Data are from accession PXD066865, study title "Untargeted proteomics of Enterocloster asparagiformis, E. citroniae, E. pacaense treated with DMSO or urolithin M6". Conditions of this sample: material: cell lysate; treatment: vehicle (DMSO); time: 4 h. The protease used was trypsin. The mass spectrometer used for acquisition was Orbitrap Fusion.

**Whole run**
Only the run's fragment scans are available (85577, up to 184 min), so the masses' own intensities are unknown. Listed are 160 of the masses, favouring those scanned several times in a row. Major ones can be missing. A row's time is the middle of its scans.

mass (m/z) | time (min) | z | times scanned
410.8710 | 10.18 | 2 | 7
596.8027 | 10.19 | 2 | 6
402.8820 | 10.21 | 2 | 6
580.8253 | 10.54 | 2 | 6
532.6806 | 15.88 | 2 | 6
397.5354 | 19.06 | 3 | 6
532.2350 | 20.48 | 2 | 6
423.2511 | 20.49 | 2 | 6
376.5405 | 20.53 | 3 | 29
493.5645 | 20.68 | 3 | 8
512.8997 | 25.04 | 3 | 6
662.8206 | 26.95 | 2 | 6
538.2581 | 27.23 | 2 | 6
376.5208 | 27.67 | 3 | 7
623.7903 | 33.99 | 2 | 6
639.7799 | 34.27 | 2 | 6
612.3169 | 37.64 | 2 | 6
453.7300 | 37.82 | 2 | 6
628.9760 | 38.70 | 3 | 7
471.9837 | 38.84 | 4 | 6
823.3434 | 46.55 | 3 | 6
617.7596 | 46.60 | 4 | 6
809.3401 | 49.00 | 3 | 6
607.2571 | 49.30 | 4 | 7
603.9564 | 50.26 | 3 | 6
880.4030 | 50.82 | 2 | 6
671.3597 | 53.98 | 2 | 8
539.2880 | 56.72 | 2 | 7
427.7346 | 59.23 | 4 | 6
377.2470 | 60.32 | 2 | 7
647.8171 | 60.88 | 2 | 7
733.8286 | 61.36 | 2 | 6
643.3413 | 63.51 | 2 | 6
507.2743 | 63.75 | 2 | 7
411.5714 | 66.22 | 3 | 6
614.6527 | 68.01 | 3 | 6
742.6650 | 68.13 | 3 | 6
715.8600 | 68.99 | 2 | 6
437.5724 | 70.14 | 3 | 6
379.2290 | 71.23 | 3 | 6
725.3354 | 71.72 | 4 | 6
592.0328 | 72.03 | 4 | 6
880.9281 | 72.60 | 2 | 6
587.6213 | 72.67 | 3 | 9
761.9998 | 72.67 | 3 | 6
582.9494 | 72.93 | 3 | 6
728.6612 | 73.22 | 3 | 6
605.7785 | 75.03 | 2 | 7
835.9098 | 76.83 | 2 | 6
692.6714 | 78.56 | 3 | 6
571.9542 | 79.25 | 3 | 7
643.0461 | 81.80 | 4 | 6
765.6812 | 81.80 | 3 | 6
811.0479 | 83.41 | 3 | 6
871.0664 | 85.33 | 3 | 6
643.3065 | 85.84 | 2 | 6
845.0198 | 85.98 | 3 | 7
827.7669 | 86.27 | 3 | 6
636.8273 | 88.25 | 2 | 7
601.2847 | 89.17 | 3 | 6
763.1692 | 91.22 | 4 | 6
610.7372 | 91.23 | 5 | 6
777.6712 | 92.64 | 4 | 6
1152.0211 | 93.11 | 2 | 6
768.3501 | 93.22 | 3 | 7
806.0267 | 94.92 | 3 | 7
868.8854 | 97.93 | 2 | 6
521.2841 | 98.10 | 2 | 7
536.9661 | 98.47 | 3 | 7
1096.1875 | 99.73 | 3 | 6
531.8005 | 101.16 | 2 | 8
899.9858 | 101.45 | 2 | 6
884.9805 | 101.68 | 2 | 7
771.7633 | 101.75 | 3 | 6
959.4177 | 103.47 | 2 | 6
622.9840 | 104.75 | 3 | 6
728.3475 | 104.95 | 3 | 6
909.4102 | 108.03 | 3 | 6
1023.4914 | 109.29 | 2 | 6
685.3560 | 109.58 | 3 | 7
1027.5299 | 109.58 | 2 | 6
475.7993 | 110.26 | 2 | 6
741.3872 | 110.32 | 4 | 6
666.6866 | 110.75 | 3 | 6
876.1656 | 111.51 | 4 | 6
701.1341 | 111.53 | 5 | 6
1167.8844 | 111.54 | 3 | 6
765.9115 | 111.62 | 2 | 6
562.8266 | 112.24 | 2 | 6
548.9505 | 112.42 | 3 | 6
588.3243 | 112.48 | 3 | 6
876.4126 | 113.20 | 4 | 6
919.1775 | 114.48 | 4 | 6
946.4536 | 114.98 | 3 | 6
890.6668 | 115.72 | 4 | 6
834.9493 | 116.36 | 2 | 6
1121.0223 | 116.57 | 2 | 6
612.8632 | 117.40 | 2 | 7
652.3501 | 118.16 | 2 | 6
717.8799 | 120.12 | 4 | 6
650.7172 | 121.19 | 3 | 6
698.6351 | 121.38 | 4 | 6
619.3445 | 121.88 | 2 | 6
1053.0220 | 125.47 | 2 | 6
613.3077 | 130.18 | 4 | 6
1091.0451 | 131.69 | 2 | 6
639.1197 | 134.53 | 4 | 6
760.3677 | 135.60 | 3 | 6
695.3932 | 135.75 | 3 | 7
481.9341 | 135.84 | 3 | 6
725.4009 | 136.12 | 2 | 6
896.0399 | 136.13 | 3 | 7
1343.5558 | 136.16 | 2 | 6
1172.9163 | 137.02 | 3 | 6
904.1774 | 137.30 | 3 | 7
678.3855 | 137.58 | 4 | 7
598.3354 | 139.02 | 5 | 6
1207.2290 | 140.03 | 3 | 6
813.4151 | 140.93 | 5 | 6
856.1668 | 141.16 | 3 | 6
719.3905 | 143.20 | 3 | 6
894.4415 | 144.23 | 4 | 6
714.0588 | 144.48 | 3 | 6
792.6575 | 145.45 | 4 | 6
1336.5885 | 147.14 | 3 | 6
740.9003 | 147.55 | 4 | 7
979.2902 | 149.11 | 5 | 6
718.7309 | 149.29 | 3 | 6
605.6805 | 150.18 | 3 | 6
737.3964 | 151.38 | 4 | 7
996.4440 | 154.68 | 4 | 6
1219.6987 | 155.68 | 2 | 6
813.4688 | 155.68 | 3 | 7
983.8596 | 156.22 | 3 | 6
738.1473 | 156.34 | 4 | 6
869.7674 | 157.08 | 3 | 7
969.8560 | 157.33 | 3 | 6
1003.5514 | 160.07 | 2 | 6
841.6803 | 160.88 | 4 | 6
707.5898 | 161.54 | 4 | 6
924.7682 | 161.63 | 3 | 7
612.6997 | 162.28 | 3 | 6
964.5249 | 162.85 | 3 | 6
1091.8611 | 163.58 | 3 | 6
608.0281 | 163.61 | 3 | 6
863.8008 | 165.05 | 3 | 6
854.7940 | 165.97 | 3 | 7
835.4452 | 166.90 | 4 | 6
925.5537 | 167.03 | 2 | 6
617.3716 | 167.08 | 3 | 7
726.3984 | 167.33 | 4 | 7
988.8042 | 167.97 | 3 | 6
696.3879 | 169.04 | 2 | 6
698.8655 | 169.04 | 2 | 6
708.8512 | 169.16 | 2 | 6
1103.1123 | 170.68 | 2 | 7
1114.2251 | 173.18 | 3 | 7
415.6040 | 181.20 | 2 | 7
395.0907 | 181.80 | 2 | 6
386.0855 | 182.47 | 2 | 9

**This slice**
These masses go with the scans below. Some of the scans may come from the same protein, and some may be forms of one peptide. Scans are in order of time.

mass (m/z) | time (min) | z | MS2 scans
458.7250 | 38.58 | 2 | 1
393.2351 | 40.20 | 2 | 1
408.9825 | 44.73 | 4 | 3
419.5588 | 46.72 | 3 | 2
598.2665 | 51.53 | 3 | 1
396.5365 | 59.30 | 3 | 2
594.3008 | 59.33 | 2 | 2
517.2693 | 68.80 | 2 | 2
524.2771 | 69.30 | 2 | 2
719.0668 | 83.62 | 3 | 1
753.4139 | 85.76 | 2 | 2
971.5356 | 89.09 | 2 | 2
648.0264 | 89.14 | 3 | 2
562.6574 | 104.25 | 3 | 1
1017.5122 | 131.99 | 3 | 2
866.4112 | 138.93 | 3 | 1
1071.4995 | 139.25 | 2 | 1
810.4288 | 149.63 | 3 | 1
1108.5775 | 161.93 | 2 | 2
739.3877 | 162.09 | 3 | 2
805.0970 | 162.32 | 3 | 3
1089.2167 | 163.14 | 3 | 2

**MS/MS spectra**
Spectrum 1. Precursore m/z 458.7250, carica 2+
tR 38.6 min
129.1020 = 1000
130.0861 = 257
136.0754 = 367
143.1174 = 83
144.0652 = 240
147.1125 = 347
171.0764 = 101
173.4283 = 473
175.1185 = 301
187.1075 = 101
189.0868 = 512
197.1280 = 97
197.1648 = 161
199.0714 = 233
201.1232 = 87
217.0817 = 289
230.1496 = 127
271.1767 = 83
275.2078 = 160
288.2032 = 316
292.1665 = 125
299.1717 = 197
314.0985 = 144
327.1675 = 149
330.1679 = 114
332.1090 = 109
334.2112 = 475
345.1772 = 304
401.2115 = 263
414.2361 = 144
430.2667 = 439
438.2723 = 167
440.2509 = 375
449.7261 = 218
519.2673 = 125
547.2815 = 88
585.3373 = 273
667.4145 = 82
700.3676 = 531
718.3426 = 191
What it could be:
1. DTDFYKK (prob. 98%)
Peak labels: y1 147.11, y2 275.21, y3 438.27, y4 585.34, y5 700.37, y6^2 401.21, b2 217.08, b3 332.11, y1-18 129.10, y1-17 130.09, b2-18 199.07, b3-18 314.10, a2 189.09, imm(Y) 136.08

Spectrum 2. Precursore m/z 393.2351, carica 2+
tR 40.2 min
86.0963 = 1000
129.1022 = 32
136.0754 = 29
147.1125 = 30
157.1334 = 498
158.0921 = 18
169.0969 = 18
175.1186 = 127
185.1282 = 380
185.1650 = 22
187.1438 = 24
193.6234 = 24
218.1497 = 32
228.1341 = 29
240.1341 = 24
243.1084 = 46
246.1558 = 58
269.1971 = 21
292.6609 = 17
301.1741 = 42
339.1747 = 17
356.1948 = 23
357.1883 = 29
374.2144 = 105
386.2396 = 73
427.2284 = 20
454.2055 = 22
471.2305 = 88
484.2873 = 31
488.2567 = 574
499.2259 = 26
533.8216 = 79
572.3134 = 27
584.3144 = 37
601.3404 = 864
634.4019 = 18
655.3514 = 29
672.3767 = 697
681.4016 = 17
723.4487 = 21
What it could be:
1. IAINQAR (prob. 99%)
Peak labels: y1 175.12, y2 246.16, y3 374.21, y4 488.26, y5 601.34, y5^2 301.17, y6 672.38, b2 185.13, y1-17 158.09, y3-17 357.19, y4-17 471.23, y5-17 584.31, y5-17^2 292.66, y6-17 655.35, a2 157.13, int IN 228.13, int NQ 243.11, int INQ 356.19, int AINQ 427.23, imm(L/I) 86.10

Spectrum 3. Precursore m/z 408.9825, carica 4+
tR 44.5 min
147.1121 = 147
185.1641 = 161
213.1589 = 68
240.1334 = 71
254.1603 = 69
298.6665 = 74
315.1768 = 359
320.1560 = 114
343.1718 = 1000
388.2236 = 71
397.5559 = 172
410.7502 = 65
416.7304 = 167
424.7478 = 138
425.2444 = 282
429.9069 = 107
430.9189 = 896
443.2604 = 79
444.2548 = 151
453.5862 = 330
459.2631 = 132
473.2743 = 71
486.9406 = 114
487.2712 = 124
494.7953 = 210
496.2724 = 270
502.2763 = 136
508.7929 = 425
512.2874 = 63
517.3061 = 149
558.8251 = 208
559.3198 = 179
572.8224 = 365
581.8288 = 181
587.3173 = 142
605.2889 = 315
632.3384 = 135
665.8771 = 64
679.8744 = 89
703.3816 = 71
What it could be:
1. RGEPRPRPPFPAQK (prob. 99%)
Peak labels: y1 147.11, y4 443.26, y11^3 430.92, b3 343.17, b5^2 298.67, b7^2 425.24, b10^3 397.56, b11^3 429.91, b12^2 679.87, b12^3 453.59, b13^3 496.27, b7-17^2 416.73, b10-17^2 587.32, a3 315.18, int PR 254.16

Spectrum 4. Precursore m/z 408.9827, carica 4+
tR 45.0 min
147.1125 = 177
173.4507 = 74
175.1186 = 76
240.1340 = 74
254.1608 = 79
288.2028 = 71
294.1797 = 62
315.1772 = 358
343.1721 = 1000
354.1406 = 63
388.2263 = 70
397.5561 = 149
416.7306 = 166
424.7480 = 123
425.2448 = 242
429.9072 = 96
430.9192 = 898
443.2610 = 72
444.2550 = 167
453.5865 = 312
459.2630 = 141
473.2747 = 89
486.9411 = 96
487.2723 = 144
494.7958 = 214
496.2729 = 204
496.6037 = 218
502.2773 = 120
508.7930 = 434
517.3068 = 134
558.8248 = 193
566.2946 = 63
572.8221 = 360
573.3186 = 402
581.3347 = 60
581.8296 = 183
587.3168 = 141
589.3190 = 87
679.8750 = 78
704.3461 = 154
Same precursor as scan 3 and at about the same time. The peaks in common include scan 3's b10^3, b11^3, b12^2, b12^3, b13^3, y1, y4 and y11^3.
What it could be:
1. RGEPRPRPPFPAQK (prob. 90%)
Peak labels: y1 147.11, y4 443.26, y11^3 430.92, b3 343.17, b7^2 425.24, b10^3 397.56, b11^3 429.91, b12^2 679.88, b12^3 453.59, b13^3 496.27, b7-17^2 416.73, b10-17^2 587.32, a3 315.18, int PR 254.16, b13^3+i 496.60

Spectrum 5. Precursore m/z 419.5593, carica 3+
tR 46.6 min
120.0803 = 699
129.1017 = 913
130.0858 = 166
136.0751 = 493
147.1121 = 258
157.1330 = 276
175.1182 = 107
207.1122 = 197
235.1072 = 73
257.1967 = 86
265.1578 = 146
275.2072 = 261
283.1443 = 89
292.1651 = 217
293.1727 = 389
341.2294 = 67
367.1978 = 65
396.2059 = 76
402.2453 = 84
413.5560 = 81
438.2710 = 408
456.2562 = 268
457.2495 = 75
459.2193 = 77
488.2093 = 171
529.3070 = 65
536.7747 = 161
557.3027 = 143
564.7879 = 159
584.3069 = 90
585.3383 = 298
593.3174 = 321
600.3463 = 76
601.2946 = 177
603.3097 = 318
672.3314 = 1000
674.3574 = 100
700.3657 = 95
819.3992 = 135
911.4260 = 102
Compared with scan 1, this peptide measures about 340.22 Da heavier. Shared peaks include scan 1's y1, y2, y3, y4 and y5. Shifted by that mass: that scan's b2 to 557.30 (b5 here), b3 to 672.33 (b6 here).
What it could be:
1. ALRDTDFYKK (prob. 99%)
Peak labels: y1 147.11, y2 275.21, y3 438.27, y4 585.34, y4^2 293.17, y5 700.37, y8^2 536.77, y9^2 593.32, b3 341.23, b4 456.26, b5 557.30, b6 672.33, b7 819.40, y1-18 129.10, y1-17 130.09, y2-18 257.20, y9-18^2 584.31, a2 157.13, a5 529.31, precursor-18^3 413.56, int YK 292.17, int RDTD 488.21, imm(F) 120.08, imm(Y) 136.08

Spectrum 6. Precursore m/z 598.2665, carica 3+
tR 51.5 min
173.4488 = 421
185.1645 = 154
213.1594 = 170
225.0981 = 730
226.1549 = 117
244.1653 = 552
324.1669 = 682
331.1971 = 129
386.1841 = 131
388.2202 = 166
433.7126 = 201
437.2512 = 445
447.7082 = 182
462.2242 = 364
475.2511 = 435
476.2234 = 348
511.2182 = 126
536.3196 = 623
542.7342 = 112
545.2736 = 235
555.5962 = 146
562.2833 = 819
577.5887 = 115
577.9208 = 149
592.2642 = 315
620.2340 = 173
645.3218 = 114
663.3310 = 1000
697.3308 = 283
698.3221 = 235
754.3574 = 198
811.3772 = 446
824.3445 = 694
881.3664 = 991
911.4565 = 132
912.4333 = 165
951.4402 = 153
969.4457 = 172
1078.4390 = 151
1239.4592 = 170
What it could be:
1. SHVLVC[+58.0055]GGTGC[+58.0055]TSSGSPK (prob. 90%)
Peak labels: y2 244.17, y3 331.20, y4 388.22, y5 475.25, y6 562.28, y7 663.33, y8 824.34, y9 881.37, b2 225.10, b3 324.17, b4 437.25, b5 536.32, b6 697.33, b7 754.36, b8 811.38, b9 912.43, b10 969.45, y2-18 226.15, y7-18 645.32, y11-18^2 511.22, y12-18 1078.44, y13-18 1239.46, y13-18^2 620.23, b9-18^2 447.71, b10-18 951.44, b10-18^2 476.22, precursor-18^3 592.26, int VL-28 185.16, int VL 213.16

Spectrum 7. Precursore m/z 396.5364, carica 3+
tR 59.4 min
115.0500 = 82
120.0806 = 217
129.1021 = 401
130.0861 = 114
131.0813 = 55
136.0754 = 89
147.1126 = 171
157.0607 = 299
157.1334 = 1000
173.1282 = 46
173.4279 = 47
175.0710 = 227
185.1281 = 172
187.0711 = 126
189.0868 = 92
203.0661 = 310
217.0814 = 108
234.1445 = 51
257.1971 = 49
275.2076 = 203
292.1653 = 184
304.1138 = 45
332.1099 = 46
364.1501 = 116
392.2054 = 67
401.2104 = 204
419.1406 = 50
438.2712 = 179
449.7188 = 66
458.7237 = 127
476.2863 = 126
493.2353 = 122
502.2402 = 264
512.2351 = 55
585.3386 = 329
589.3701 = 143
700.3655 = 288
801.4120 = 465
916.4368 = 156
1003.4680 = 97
Against scan 1, the neutral mass is about 271.15 Da heavier. The peaks in common include that scan's y1, y2, y3, y4, y5 and y6^2.
What it could be:
1. ALSDTDFYKK (prob. 99%)
Peak labels: y1 147.11, y2 275.21, y3 438.27, y4 585.34, y5 700.37, y6 801.41, y6^2 401.21, y7 916.44, y7^2 458.72, y8 1003.47, y8^2 502.24, b2 185.13, y1-18 129.10, y1-17 130.09, y2-18 257.20, y6-18^2 392.21, y7-18^2 449.72, y8-18^2 493.24, a2 157.13, int SD-28 175.07, int DT-28 189.09, int SD 203.07, int DT 217.08, int YK 292.17, int SDT 304.11, int DTD 332.11, int TDF 364.15, int SDTD 419.14, imm(F) 120.08, imm(Y) 136.08

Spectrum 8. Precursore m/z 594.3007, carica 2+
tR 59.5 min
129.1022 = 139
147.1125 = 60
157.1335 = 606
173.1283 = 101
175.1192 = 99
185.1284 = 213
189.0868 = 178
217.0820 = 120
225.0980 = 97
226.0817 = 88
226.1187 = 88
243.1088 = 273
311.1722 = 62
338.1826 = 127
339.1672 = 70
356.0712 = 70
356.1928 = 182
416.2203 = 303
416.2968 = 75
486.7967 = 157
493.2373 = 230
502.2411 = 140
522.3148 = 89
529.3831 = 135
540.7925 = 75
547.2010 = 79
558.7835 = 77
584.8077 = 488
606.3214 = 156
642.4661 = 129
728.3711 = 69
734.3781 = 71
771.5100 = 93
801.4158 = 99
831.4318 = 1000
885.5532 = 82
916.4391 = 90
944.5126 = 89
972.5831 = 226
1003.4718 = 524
The same neutral mass as scan 7, at another charge and at about the same time. The peaks in common include scan 7's b2, y1, y6, y7, y8 and y8^2.
What it could be:
1. ALSDTDFYKK (prob. 99%)
Peak labels: y1 147.11, y6 801.42, y7 916.44, y8 1003.47, y8^2 502.24, y9^2 558.78, b2 185.13, y1-18 129.10, y8-18^2 493.24, a2 157.13
Likely interfering peptide: QNLPQLSGSSR, 2+, precursor 593.81. Ions: y1 175.12, b2 243.11, b3 356.19, y6 606.32, y7 734.38, y8 831.43, y9 944.51

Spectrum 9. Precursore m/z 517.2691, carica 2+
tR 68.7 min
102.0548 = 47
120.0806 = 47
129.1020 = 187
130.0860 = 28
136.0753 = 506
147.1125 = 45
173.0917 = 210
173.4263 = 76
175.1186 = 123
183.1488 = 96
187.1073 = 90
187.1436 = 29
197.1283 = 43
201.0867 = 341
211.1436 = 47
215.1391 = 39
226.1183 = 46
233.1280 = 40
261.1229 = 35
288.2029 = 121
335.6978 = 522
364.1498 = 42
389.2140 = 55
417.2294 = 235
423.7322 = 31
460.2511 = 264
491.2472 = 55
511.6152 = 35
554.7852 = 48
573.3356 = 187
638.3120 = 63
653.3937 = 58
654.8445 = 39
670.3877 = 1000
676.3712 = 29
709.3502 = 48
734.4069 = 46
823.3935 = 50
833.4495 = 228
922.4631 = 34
What it could be:
1. AEYPIAVDR (prob. 99%)
Peak labels: y1 175.12, y3 389.21, y4 460.25, y5 573.34, y6 670.39, y6^2 335.70, y7 833.45, y7^2 417.23, b2 201.09, b3 364.15, a2 173.09, int PI-28 183.15, int PI 211.14, int YP-28 233.13, int YP 261.12, imm(E) 102.05, imm(Y) 136.08

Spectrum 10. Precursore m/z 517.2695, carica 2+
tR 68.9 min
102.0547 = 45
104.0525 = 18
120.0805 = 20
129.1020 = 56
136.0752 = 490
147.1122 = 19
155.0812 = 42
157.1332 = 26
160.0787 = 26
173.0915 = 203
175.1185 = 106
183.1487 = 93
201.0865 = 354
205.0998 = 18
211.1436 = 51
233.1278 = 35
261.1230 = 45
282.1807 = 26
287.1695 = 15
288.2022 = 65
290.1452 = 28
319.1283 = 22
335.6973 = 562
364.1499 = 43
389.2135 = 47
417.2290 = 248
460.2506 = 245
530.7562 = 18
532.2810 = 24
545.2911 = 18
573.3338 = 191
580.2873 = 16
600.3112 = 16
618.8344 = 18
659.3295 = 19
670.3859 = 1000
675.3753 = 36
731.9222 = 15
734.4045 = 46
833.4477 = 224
The same precursor as scan 9 and at about the same time. Shared peaks include scan 9's y1, y3, y4, y5, y6, y6^2, y7 and y7^2.
What it could be:
1. AEYPIAVDR (prob. 99%)
Peak labels: y1 175.12, y2 290.15, y3 389.21, y4 460.25, y5 573.33, y5^2 287.17, y6 670.39, y6^2 335.70, y7 833.45, y7^2 417.23, b2 201.09, b3 364.15, a2 173.09, int PI-28 183.15, int PI 211.14, int YP-28 233.13, int YP 261.12, int PIA 282.18, imm(E) 102.05, imm(Y) 136.08

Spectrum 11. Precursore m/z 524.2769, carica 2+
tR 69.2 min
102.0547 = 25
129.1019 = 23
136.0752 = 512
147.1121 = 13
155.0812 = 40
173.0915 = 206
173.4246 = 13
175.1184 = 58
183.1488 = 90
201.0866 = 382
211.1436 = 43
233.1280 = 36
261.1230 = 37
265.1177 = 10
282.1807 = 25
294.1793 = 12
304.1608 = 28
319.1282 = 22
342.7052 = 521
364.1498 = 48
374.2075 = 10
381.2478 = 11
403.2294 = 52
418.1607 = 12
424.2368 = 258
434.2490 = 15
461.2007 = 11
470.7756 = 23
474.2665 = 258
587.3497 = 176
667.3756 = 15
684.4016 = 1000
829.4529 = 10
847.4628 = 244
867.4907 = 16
What it could be:
1. AEYPIAVER (prob. 99%)
Peak labels: y1 175.12, y2 304.16, y3 403.23, y4 474.27, y5 587.35, y5^2 294.18, y6 684.40, y6^2 342.71, y7 847.46, y7^2 424.24, b2 201.09, b3 364.15, b4 461.20, y6-17 667.38, y7-18 829.45, a2 173.09, int PI-28 183.15, int PI 211.14, int YP-28 233.13, int YP 261.12, int PIA 282.18, int YPI 374.21, int PIAV 381.25, imm(E) 102.05, imm(Y) 136.08

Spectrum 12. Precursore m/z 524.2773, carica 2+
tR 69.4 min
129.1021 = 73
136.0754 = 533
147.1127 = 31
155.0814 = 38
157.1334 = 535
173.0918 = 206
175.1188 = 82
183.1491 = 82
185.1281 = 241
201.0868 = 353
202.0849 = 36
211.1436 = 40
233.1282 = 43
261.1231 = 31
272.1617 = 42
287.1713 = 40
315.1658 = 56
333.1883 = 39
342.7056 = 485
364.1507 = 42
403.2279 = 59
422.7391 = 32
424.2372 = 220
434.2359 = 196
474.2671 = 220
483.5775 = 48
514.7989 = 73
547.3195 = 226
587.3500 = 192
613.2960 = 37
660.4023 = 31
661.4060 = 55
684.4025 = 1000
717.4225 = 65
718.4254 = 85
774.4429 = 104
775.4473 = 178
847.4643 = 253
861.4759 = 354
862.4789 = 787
Same precursor as scan 11 and at about the same time. Recurring here: scan 11's y1, y3, y4, y5, y6, y6^2, y7 and y7^2.
What it could be:
1. AEYPIAVER (prob. 99%)
Peak labels: y1 175.12, y3 403.23, y4 474.27, y5 587.35, y6 684.40, y6^2 342.71, y7 847.46, y7^2 424.24, b2 201.09, b3 364.15, a2 173.09, int PI-28 183.15, int PI 211.14, int YP-28 233.13, int YP 261.12, imm(Y) 136.08
Likely interfering peptide: ALSGGLITSAR, 2+, precursor 523.30. Ions: b2 185.13, b3 272.16, y3 333.19, y4 434.24, y5 547.32, y6 660.40, y7 717.42, y8 774.44, y9 861.48

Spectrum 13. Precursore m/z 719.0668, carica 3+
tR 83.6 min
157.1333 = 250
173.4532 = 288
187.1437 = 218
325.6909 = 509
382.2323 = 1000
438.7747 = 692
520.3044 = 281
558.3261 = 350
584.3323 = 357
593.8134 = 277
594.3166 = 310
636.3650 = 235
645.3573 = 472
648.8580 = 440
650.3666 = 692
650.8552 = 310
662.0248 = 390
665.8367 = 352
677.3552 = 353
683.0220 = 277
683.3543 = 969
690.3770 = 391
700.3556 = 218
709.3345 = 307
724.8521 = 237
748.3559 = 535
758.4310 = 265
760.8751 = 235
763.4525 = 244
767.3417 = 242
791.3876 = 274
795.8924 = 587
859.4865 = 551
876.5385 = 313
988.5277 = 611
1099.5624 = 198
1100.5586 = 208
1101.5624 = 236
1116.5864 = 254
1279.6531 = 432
What it could be:
1. GRVVTHLLYQETISPSGGIK (prob. 90%)
Peak labels: y6 558.33, y7 645.36, y8 758.43, y9 859.49, y10 988.53, y11 1116.59, y12 1279.65, b6 650.37, b6^2 325.69, b7 763.45, b7^2 382.23, b8 876.54, b8^2 438.77, b9^2 520.30, b10^2 584.33, b11^2 648.86, y11-17 1099.56, b12-18^2 690.38, y11-17+i 1100.56, y11-17+2i 1101.56

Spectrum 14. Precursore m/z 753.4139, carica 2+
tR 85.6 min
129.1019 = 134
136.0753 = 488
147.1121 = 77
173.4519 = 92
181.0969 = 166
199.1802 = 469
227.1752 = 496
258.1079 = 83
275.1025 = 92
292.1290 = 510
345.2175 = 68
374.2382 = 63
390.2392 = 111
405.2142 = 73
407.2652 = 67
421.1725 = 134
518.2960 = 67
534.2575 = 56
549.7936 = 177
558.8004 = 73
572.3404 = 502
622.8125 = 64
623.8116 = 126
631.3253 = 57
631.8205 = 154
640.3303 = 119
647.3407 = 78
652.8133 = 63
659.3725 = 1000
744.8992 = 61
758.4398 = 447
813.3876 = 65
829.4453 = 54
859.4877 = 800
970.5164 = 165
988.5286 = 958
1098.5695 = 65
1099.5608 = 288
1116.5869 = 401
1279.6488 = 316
What it could be:
1. LLYQETVSPTGGIK (prob. 99%)
Peak labels: y1 147.11, y4 374.24, y6 572.34, y7 659.37, y8 758.44, y9 859.49, y10 988.53, y11 1116.59, y11^2 558.80, y12 1279.65, y12^2 640.33, b2 227.18, b3 390.24, b4 518.30, b5 647.34, y1-18 129.10, y10-18 970.52, y11-18 1098.57, y11-17 1099.56, y11-18^2 549.79, y12-18^2 631.33, y12-17^2 631.82, b7-18 829.45, a2 199.18, precursor-17^2 744.90, int QE 258.11, int YQ 292.13, int LYQ 405.21, int YQE 421.17, int LYQE 534.26, imm(Y) 136.08

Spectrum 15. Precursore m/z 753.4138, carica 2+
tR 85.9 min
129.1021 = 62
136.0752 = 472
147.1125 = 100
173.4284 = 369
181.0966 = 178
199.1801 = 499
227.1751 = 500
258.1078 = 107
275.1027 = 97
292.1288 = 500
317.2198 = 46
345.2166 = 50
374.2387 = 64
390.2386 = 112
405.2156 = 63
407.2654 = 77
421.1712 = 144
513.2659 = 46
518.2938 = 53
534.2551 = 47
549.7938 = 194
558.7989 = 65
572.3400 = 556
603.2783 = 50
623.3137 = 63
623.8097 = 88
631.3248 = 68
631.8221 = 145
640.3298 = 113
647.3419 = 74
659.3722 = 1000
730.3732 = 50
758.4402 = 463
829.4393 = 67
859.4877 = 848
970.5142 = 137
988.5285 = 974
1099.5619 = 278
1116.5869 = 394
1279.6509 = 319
Same precursor as scan 14 and at about the same time. Recurring here: that scan's y7, y8, y9, y10, y11, y11^2, y12 and y12^2.
What it could be:
1. LLYQETVSPTGGIK (prob. 99%)
Peak labels: y1 147.11, y3 317.22, y4 374.24, y6 572.34, y7 659.37, y8 758.44, y9 859.49, y10 988.53, y11 1116.59, y11^2 558.80, y12 1279.65, y12^2 640.33, b2 227.18, b3 390.24, b4 518.29, b5 647.34, y1-18 129.10, y10-18 970.51, y11-17 1099.56, y11-18^2 549.79, y12-18^2 631.32, y12-17^2 631.82, b6-18 730.37, b7-18 829.44, a2 199.18, int QE 258.11, int YQ 292.13, int LYQ 405.22, int YQE 421.17, int LYQE 534.26, imm(Y) 136.08

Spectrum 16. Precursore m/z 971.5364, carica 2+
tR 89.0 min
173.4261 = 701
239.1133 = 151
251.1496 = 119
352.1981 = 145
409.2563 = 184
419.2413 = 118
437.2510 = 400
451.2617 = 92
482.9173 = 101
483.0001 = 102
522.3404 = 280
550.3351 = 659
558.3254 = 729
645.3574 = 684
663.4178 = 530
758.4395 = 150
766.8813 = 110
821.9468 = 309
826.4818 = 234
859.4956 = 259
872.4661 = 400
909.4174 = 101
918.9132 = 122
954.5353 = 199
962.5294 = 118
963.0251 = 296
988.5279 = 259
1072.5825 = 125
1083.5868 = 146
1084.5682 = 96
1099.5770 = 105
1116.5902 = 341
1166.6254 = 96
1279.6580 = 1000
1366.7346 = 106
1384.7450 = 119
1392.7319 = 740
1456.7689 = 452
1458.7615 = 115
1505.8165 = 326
Against scan 13, the neutral mass is about 213.12 Da lighter. Recurring here: that scan's y6, y7, y8, y9, y10, y11 and y12. Moved by the same mass: that scan's b6 to 437.25 (b4 here), b7 to 550.34 (b5 here), b8 to 663.42 (b6 here).
What it could be:
1. VVTHLLYQETISPSGGIK (prob. 99%)
Peak labels: y6 558.33, y7 645.36, y8 758.44, y9 859.50, y10 988.53, y11 1116.59, y12 1279.66, y13 1392.73, y14 1505.82, y15^2 821.95, y16^2 872.47, b4 437.25, b5 550.34, b6 663.42, b7 826.48, b8 954.54, b9 1083.59, b12 1384.75, b4-18 419.24, b10-18 1166.63, b12-18 1366.73, a4 409.26, a5 522.34, precursor-18^2 962.53, precursor-17^2 963.03, int TH 239.11, int HL 251.15, int THL 352.20

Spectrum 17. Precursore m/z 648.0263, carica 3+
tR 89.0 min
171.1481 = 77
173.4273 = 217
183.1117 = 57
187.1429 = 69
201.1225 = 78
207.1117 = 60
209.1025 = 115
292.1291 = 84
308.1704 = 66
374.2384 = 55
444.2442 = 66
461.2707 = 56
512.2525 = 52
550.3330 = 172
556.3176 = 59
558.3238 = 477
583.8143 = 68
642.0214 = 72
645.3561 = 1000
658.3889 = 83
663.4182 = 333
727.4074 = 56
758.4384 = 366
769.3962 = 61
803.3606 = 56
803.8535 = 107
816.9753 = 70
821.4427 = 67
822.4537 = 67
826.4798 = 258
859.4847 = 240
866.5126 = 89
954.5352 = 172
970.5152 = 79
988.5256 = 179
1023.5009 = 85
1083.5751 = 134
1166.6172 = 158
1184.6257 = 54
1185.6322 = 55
Same neutral mass as scan 16, in a different charge state and at about the same time. Recurring here: scan 16's b7, b8, b9, y6, y7, y8, y9 and y10.
What it could be:
1. VVTHLLYQETISPSGGIK (prob. 98%)
Peak labels: y4 374.24, y5 461.27, y6 558.32, y7 645.36, y8 758.44, y9 859.48, y10 988.53, b5 550.33, b6 663.42, b7 826.48, b8 954.54, b9 1083.58, b10 1184.63, y5-17 444.24, y10-18 970.52, b10-18 1166.62, b10-18^2 583.81, a2 171.15, precursor-18^3 642.02, int VT-18 183.11, int VT 201.12, int YQ 292.13, b10+i 1185.63

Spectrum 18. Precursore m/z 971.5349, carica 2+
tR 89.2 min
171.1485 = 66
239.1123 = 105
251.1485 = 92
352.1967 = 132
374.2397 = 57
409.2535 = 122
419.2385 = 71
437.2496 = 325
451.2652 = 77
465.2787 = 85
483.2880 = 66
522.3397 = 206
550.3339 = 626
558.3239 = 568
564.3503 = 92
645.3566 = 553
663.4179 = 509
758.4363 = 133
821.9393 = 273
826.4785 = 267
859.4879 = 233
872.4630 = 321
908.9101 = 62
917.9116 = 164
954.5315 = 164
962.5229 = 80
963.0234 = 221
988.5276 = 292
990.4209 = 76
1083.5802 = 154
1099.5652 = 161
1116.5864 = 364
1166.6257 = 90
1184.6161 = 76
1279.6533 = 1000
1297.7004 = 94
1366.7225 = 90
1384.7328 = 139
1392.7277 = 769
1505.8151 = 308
Same neutral mass as scan 17, at another charge and at about the same time. Recurring here: scan 17's b9, b10, y4, y6, y7, y8, y9 and y10.
What it could be:
1. VVTHLLYQETISPSGGIK (prob. 99%)
Peak labels: y4 374.24, y6 558.32, y7 645.36, y8 758.44, y9 859.49, y10 988.53, y11 1116.59, y12 1279.65, y13 1392.73, y14 1505.82, y15^2 821.94, y16^2 872.46, b4 437.25, b5 550.33, b6 663.42, b7 826.48, b8 954.53, b9 1083.58, b10 1184.62, b11 1297.70, b12 1384.73, y11-17 1099.57, b4-18 419.24, b10-18 1166.63, b12-18 1366.72, a2 171.15, a4 409.25, a5 522.34, precursor-18^2 962.52, precursor-17^2 963.02, int TH 239.11, int HL 251.15, int THL 352.20, int VTHL 451.27, int THLL 465.28

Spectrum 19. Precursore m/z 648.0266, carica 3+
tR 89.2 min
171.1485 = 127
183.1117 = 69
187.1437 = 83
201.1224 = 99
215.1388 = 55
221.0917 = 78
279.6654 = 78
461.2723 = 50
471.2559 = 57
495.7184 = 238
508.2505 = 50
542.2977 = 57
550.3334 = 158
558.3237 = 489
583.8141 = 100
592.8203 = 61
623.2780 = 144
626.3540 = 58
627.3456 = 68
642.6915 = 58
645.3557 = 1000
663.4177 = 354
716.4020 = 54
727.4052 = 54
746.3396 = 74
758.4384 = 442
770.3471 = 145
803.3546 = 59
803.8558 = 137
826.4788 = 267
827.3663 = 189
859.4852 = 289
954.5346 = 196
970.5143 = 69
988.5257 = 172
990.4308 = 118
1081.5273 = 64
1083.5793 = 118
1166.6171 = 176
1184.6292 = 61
The same neutral mass as scan 16, in a different charge state and at about the same time. Recurring here: that scan's b7, b8, b9, y6, y7, y8, y9 and y10.
What it could be:
1. VVTHLLYQETISPSGGIK (prob. 98%)
Peak labels: y5 461.27, y6 558.32, y6^2 279.67, y7 645.36, y8 758.44, y9 859.49, y10 988.53, b5 550.33, b6 663.42, b7 826.48, b8 954.53, b9 1083.58, b9^2 542.30, b10 1184.63, b10^2 592.82, y7-18 627.35, y10-18 970.51, b10-18 1166.62, b10-18^2 583.81, a2 171.15, int VT-18 183.11, int TI-28 187.14, int VT 201.12, int TI 215.14

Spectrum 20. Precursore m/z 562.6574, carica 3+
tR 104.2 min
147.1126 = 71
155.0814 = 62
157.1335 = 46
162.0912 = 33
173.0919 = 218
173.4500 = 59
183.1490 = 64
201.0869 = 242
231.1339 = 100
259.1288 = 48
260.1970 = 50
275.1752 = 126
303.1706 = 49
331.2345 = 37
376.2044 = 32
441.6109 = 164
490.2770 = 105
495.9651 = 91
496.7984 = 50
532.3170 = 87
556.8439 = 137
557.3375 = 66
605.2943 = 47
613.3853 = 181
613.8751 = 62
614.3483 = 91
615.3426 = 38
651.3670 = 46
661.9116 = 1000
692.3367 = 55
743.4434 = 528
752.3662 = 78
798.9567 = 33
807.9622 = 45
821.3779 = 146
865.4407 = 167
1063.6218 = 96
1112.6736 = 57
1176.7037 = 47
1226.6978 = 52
Compared with scan 10, the neutral mass is about 652.43 Da heavier. Shared peaks include that scan's b2. Moved by the same mass, divided by the ion's charge: scan 10's y4 to 1112.67 (y10 here), y5^2 to 613.39 (y11^2 here), y6^2 to 661.91 (y12^2 here), y7^2 to 743.44 (y13^2 here).
What it could be:
1. AEYPIAVDRLNIAIK (prob. 99%)
Peak labels: y1 147.11, y2 260.20, y3 331.23, y10 1112.67, y10^2 556.84, y11^2 613.39, y12^2 661.91, y12^3 441.61, y13^2 743.44, y13^3 495.97, y14^2 807.96, b2 201.09, y14-18^2 798.96, a2 173.09

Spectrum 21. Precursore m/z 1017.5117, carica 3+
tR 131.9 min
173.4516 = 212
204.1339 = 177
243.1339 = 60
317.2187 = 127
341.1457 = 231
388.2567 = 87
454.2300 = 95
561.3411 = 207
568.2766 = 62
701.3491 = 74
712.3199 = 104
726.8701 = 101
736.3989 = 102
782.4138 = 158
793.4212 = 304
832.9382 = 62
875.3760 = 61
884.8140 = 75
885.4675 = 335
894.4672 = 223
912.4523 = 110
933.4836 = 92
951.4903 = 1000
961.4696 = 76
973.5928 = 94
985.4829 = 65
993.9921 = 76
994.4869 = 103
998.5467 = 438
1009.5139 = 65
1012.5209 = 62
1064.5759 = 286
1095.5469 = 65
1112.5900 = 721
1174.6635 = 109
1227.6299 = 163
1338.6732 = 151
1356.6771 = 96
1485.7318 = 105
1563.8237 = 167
What it could be:
1. IALRNC[+58.0055]GVINPENIEEYIGTGGYQALGK (prob. 90%)
Peak labels: y2 204.13, y3 317.22, y4 388.26, y7 736.40, y8 793.42, y9 894.47, y10 951.49, y11 1064.58, y12 1227.63, y13 1356.68, y14 1485.73, b8 885.47, b9 998.55, b10 1112.59, b12 1338.67, b13^2 726.87, b16^2 912.45, b17^2 993.99, y10-18 933.48, y18-17^2 961.47, b17-17^2 985.48, int IE 243.13, int NPE 341.15, int INPE 454.23, int PENIEE 712.32, b17^2+i 994.49

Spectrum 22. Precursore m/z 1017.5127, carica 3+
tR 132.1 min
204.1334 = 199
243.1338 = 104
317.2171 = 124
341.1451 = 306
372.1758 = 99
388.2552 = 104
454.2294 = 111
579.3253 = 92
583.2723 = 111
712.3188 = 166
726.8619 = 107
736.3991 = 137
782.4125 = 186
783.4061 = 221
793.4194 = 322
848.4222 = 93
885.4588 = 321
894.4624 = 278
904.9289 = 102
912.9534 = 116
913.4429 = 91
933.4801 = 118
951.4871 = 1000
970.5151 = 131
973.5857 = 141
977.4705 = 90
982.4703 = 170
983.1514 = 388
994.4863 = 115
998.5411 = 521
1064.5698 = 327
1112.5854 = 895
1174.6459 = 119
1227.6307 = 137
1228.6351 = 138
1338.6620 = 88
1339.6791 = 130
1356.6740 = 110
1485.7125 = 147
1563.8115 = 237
Same precursor as scan 21 and at about the same time. Shared peaks include scan 21's y7, y8, y9, y10, y11, y12, y13 and y14.
What it could be:
1. IALRNC[+58.0055]GVINPENIEEYIGTGGYQALGK (prob. 90%)
Peak labels: y2 204.13, y3 317.22, y4 388.26, y7 736.40, y8 793.42, y9 894.46, y10 951.49, y11 1064.57, y12 1227.63, y13 1356.67, y14 1485.71, b8 885.46, b9 998.54, b10 1112.59, b13^2 726.86, b14^2 783.41, y10-18 933.48, int IE 243.13, int NPE 341.15, int IEE 372.18, int INPE 454.23, int PENIE 583.27, y12+i 1228.64

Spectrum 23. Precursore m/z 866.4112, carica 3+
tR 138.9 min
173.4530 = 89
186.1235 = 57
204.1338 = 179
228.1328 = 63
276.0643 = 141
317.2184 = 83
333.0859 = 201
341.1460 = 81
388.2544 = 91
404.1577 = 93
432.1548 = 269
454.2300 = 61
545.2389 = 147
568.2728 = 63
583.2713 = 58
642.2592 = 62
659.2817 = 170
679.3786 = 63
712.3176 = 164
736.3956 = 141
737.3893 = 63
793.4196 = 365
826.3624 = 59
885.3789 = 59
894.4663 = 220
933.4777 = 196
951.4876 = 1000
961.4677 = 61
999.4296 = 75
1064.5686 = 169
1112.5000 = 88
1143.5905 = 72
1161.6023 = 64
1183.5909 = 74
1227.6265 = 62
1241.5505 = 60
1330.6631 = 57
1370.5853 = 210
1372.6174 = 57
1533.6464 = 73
Compared with scan 21, the neutral mass is about 453.30 Da lighter. The peaks in common include scan 21's y3, y4, y7, y8, y9, y10, y11 and y12. Moved by the same mass: that scan's b8 to 432.15 (b4 here), b9 to 545.24 (b5 here), b10 to 659.28 (b6 here), b12 to 885.38 (b8 here).
What it could be:
1. NC[+58.0055]GVINPENIEEYIGTGGYQALGK (prob. 90%)
Peak labels: y2 204.13, y3 317.22, y4 388.25, y6 679.38, y7 736.40, y8 793.42, y9 894.47, y10 951.49, y11 1064.57, y12 1227.63, b2 276.06, b3 333.09, b4 432.15, b5 545.24, b6 659.28, b8 885.38, b9 999.43, b10 1112.50, b11 1241.55, b12 1370.59, b13 1533.65, y2-18 186.12, y10-18 933.48, y18-17^2 961.47, b6-17 642.26, a4 404.16, int IN 228.13, int NPE 341.15, int INPE 454.23, int PENIE 583.27, int PENIEE 712.32

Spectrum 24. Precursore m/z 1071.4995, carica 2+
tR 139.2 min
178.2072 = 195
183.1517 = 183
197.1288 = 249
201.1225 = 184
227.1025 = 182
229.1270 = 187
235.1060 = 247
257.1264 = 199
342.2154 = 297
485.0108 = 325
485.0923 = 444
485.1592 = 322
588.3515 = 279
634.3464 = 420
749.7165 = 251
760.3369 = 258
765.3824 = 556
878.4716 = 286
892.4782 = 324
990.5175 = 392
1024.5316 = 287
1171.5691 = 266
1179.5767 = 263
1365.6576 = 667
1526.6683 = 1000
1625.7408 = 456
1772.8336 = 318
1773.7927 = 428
What it could be:
1. LGAGAFVC[+58.0055]GEETALMTSIEGK (prob. 90%)
Peak labels: y6 634.35, y7 765.38, y8 878.47, y11 1179.58, y13 1365.66, y14 1526.67, y15 1625.74, y16 1772.83, int SI 201.12, int GAGA 257.13

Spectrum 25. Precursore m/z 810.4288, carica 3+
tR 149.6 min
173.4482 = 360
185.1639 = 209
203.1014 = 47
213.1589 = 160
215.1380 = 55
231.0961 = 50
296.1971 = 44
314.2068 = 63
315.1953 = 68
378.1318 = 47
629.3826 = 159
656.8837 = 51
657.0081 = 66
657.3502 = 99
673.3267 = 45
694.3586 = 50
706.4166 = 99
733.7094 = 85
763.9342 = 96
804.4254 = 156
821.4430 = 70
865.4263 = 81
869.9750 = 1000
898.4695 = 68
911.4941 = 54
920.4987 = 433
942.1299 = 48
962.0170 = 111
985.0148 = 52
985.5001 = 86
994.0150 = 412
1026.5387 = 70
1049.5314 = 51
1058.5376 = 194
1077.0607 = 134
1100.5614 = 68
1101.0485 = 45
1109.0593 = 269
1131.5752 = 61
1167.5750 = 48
What it could be:
1. VLTEM(+15.99)TPDDVIQTLLDAGLRGR (prob. 90%)
Peak labels: y6 629.38, y6^2 315.20, y12^2 656.88, y13^2 706.42, y14^2 763.93, y15^2 821.44, y16^2 869.98, y17^2 920.50, y18^2 994.02, y19^2 1058.54, y20^2 1109.06, b2 213.16, b3 314.21, y17-18^2 911.49, y18-64^2 962.02, y18-18^2 985.01, y18-17^2 985.50, y19-64^2 1026.54, y19-18^2 1049.53, y20-64^2 1077.06, b3-18 296.20, b6-18 673.33, a2 185.16, precursor-18^3 804.43, int TE-28 203.10, int LT 215.14, int TE 231.10, int TEM(+15.99) 378.13

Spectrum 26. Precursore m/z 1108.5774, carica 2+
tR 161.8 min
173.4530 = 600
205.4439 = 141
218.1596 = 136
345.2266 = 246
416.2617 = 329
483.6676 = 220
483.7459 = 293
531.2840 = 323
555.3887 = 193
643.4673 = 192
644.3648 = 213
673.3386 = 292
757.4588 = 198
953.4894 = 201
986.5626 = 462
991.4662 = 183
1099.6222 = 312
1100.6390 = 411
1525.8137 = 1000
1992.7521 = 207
What it could be:
1. VLTEM(+15.99)TPDDVIQTLLDAGLR (prob. 90%)
Peak labels: y3 345.23, y4 416.26, y5 531.28, y6 644.36, y7 757.46, y9 986.56, y14 1525.81

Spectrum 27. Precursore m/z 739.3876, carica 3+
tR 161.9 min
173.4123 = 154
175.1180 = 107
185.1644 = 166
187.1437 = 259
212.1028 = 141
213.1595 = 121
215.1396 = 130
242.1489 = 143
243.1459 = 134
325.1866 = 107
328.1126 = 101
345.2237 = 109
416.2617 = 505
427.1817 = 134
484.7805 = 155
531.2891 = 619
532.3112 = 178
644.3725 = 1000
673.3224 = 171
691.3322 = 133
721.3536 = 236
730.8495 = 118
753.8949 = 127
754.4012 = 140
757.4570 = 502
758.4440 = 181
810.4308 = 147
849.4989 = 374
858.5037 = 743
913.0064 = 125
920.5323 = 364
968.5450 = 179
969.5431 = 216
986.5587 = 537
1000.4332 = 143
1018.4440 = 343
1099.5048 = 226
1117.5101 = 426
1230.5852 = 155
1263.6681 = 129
Same neutral mass as scan 26, at another charge and at about the same time. The peaks in common include scan 26's y3, y4, y5, y6, y7 and y9.
What it could be:
1. VLTEM(+15.99)TPDDVIQTLLDAGLR (prob. 99%)
Peak labels: y1 175.12, y3 345.22, y4 416.26, y5 531.29, y6 644.37, y7 757.46, y8 858.50, y9 986.56, b2 213.16, b6 691.33, b9 1018.44, b10 1117.51, b11 1230.59, y9-18 968.55, y9-17 969.54, y9-18^2 484.78, y14-18^2 754.40, b6-18 673.32, b9-18 1000.43, b10-18 1099.50, a2 185.16, int LT-28 187.14, int LT 215.14, int IQ 242.15, int PDD 328.11, int PDDV 427.18

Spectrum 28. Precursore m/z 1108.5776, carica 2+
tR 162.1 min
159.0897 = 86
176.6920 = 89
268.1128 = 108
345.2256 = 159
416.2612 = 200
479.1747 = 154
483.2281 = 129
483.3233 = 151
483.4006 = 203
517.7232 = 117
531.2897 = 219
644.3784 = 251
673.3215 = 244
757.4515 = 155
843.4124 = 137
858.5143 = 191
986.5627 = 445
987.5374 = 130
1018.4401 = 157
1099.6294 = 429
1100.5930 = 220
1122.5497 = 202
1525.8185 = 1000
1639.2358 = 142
Same neutral mass as scan 27, in a different charge state and at about the same time. Recurring here: scan 27's b9, y3, y4, y5, y6, y7, y8 and y9.
What it could be:
1. VLTEM(+15.99)TPDDVIQTLLDAGLR (prob. 99%)
Peak labels: y3 345.23, y4 416.26, y5 531.29, y6 644.38, y7 757.45, y8 858.51, y9 986.56, y10 1099.63, y14 1525.82, b9 1018.44, b6-18 673.32

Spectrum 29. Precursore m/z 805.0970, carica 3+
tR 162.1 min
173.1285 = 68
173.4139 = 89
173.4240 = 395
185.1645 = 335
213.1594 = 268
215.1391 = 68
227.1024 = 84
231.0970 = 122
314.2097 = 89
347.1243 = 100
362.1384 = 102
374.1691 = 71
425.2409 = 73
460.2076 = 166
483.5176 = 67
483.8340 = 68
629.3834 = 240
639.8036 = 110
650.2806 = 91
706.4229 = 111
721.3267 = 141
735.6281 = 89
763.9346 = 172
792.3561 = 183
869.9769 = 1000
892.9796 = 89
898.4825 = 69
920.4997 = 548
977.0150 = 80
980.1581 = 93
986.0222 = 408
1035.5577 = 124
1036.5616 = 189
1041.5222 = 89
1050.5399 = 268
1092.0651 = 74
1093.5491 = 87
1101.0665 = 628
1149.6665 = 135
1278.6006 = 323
Relative to scan 25, the neutral mass is about 16.00 Da lighter. Recurring here: that scan's b2, b3, y6, y13^2, y14^2, y16^2 and y17^2. Moved by the same mass, divided by the ion's charge: that scan's y18^2 to 986.02, y19^2 to 1050.54, y20^2 to 1101.07.
What it could be:
1. VLTEMTPDDVIQTLLDAGLRGR (prob. 90%)
Peak labels: y6 629.38, y13^2 706.42, y14^2 763.93, y16^2 869.98, y17^2 920.50, y18^2 986.02, y19^2 1050.54, y20^2 1101.07, b2 213.16, b3 314.21, y18-18^2 977.02, y20-18^2 1092.07, b4-18 425.24, a2 185.16, int LT 215.14, int TE 231.10, int TEM 362.14

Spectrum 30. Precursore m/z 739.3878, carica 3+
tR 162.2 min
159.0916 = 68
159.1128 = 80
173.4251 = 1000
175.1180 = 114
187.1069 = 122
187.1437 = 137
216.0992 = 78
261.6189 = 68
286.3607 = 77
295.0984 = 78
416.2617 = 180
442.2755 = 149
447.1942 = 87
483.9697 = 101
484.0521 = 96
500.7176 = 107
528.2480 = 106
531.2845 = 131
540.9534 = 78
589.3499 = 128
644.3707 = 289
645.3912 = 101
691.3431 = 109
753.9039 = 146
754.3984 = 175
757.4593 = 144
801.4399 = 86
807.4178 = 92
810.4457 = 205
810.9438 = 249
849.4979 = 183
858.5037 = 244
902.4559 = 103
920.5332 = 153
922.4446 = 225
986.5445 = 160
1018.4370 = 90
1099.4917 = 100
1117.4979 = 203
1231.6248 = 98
Same precursor as scan 27 and at about the same time. The peaks in common include scan 27's b10, y1, y4, y5, y6, y7, y8 and y9.
What it could be:
1. VLTEM(+15.99)TPDDVIQTLLDAGLR (prob. 99%)
Peak labels: y1 175.12, y4 416.26, y5 531.28, y6 644.37, y7 757.46, y8 858.50, y9 986.54, b6 691.34, b9 1018.44, b10 1117.50, y14-18^2 754.40, b10-18 1099.49

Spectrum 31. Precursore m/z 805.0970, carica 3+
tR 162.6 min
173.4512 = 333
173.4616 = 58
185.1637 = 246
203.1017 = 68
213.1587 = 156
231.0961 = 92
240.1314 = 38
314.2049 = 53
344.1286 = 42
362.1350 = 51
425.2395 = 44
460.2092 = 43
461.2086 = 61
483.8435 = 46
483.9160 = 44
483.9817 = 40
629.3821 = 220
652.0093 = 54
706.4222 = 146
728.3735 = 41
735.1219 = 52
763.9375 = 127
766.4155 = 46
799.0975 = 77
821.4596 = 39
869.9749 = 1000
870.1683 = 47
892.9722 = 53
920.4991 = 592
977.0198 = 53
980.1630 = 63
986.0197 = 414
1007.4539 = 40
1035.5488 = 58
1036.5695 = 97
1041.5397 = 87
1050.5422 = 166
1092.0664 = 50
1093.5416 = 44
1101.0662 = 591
The same precursor as scan 29 and at about the same time. Recurring here: that scan's y6, y13^2, y14^2, y16^2, y17^2, y18^2, y19^2 and y20^2.
What it could be:
1. VLTEMTPDDVIQTLLDAGLRGR (prob. 90%)
Peak labels: y6 629.38, y13^2 706.42, y14^2 763.94, y16^2 869.97, y17^2 920.50, y18^2 986.02, y19^2 1050.54, y20^2 1101.07, b2 213.16, b3 314.20, y18-18^2 977.02, y19-18^2 1041.54, y20-18^2 1092.07, b4-18 425.24, a2 185.16, precursor-18^3 799.10, int TE-28 203.10, int TE 231.10, int TEM-18 344.13, int TEM 362.14

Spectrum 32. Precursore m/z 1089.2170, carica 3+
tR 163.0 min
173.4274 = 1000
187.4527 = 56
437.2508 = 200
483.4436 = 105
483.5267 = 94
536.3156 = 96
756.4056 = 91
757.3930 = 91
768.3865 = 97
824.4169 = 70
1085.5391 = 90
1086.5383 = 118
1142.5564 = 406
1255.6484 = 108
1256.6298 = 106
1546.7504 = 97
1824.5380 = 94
What it could be:
1. SVLEGDPHALLEAMAIAGYAIGSNQGYVYVR with an M+1 precursor (prob. 90%)
Peak labels: y3 437.25, y4 536.32, y6 756.41, y9 1085.54, y10 1142.56, y11 1255.65, y14 1546.75, b16^2 824.42, y9+i 1086.54

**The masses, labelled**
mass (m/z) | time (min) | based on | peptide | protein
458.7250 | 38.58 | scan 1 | DTDFYKK | NADP-reducing hydrogenase subunit HndC (A0ABV2G0L9)
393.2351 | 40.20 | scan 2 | IAINQAR | NADP-reducing hydrogenase subunit HndC (A0ABV2G0L9)
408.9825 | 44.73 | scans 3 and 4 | RGEPRPRPPFPAQK | NADP-reducing hydrogenase subunit HndC (A0ABV2G0L9)
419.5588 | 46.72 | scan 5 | ALRDTDFYKK | a variant or close relative of NADP-reducing hydrogenase subunit HndC (A0ABV2G0L9)
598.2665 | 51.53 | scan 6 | SHVLVC[+58.0055]GGTGC[+58.0055]TSSGSPK | NADP-reducing hydrogenase subunit HndC (A0ABV2G0L9)
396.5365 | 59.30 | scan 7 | ALSDTDFYKK | NADP-reducing hydrogenase subunit HndC (A0ABV2G0L9)
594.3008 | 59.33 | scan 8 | ALSDTDFYKK | NADP-reducing hydrogenase subunit HndC (A0ABV2G0L9)
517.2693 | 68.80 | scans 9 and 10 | AEYPIAVDR | a variant or close relative of NADP-reducing hydrogenase subunit HndC (A0ABV2G0L9)
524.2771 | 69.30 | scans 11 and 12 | AEYPIAVER | NADP-reducing hydrogenase subunit HndC (A0ABV2G0L9)
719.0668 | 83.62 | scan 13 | GRVVTHLLYQETISPSGGIK | NADP-reducing hydrogenase subunit HndC (A0ABV2G0L9)
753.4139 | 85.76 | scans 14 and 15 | LLYQETVSPTGGIK | a variant or close relative of NADP-reducing hydrogenase subunit HndC (A0ABV2G0L9)
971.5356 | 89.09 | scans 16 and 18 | VVTHLLYQETISPSGGIK | NADP-reducing hydrogenase subunit HndC (A0ABV2G0L9)
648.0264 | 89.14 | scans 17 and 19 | VVTHLLYQETISPSGGIK | NADP-reducing hydrogenase subunit HndC (A0ABV2G0L9)
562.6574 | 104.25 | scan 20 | AEYPIAVDRLNIAIK | a variant or close relative of NADP-reducing hydrogenase subunit HndC (A0ABV2G0L9)
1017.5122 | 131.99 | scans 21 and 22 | IALRNC[+58.0055]GVINPENIEEYIGTGGYQALGK | NADP-reducing hydrogenase subunit HndC (A0ABV2G0L9)
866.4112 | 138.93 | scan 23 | NC[+58.0055]GVINPENIEEYIGTGGYQALGK | NADP-reducing hydrogenase subunit HndC (A0ABV2G0L9)
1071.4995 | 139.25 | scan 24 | LGAGAFVC[+58.0055]GEETALMTSIEGK | NADP-reducing hydrogenase subunit HndC (A0ABV2G0L9)
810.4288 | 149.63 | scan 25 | VLTEM(+15.99)TPDDVIQTLLDAGLRGR | NADP-reducing hydrogenase subunit HndC (A0ABV2G0L9)
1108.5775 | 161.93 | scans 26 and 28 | VLTEM(+15.99)TPDDVIQTLLDAGLR | NADP-reducing hydrogenase subunit HndC (A0ABV2G0L9)
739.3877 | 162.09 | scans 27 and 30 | VLTEM(+15.99)TPDDVIQTLLDAGLR | NADP-reducing hydrogenase subunit HndC (A0ABV2G0L9)
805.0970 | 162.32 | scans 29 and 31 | VLTEMTPDDVIQTLLDAGLRGR | NADP-reducing hydrogenase subunit HndC (A0ABV2G0L9)
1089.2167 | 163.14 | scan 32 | SVLEGDPHALLEAMAIAGYAIGSNQGYVYVR with an M+1 precursor | NADP-reducing hydrogenase subunit HndC (A0ABV2G0L9)

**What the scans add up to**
- Scans 1, 2, 3, 4, 5, 6, 7, 8, 9, 10, 11, 12, 13, 14, 15, 16, 17, 18, 19, 20, 21, 22, 23, 24, 25, 26, 27, 28, 29, 30, 31 and 32: 18 peptides of NADP-reducing hydrogenase subunit HndC (ABID13_003479, A0ABV2G0L9, Enterocloster citroniae) or of its close relatives.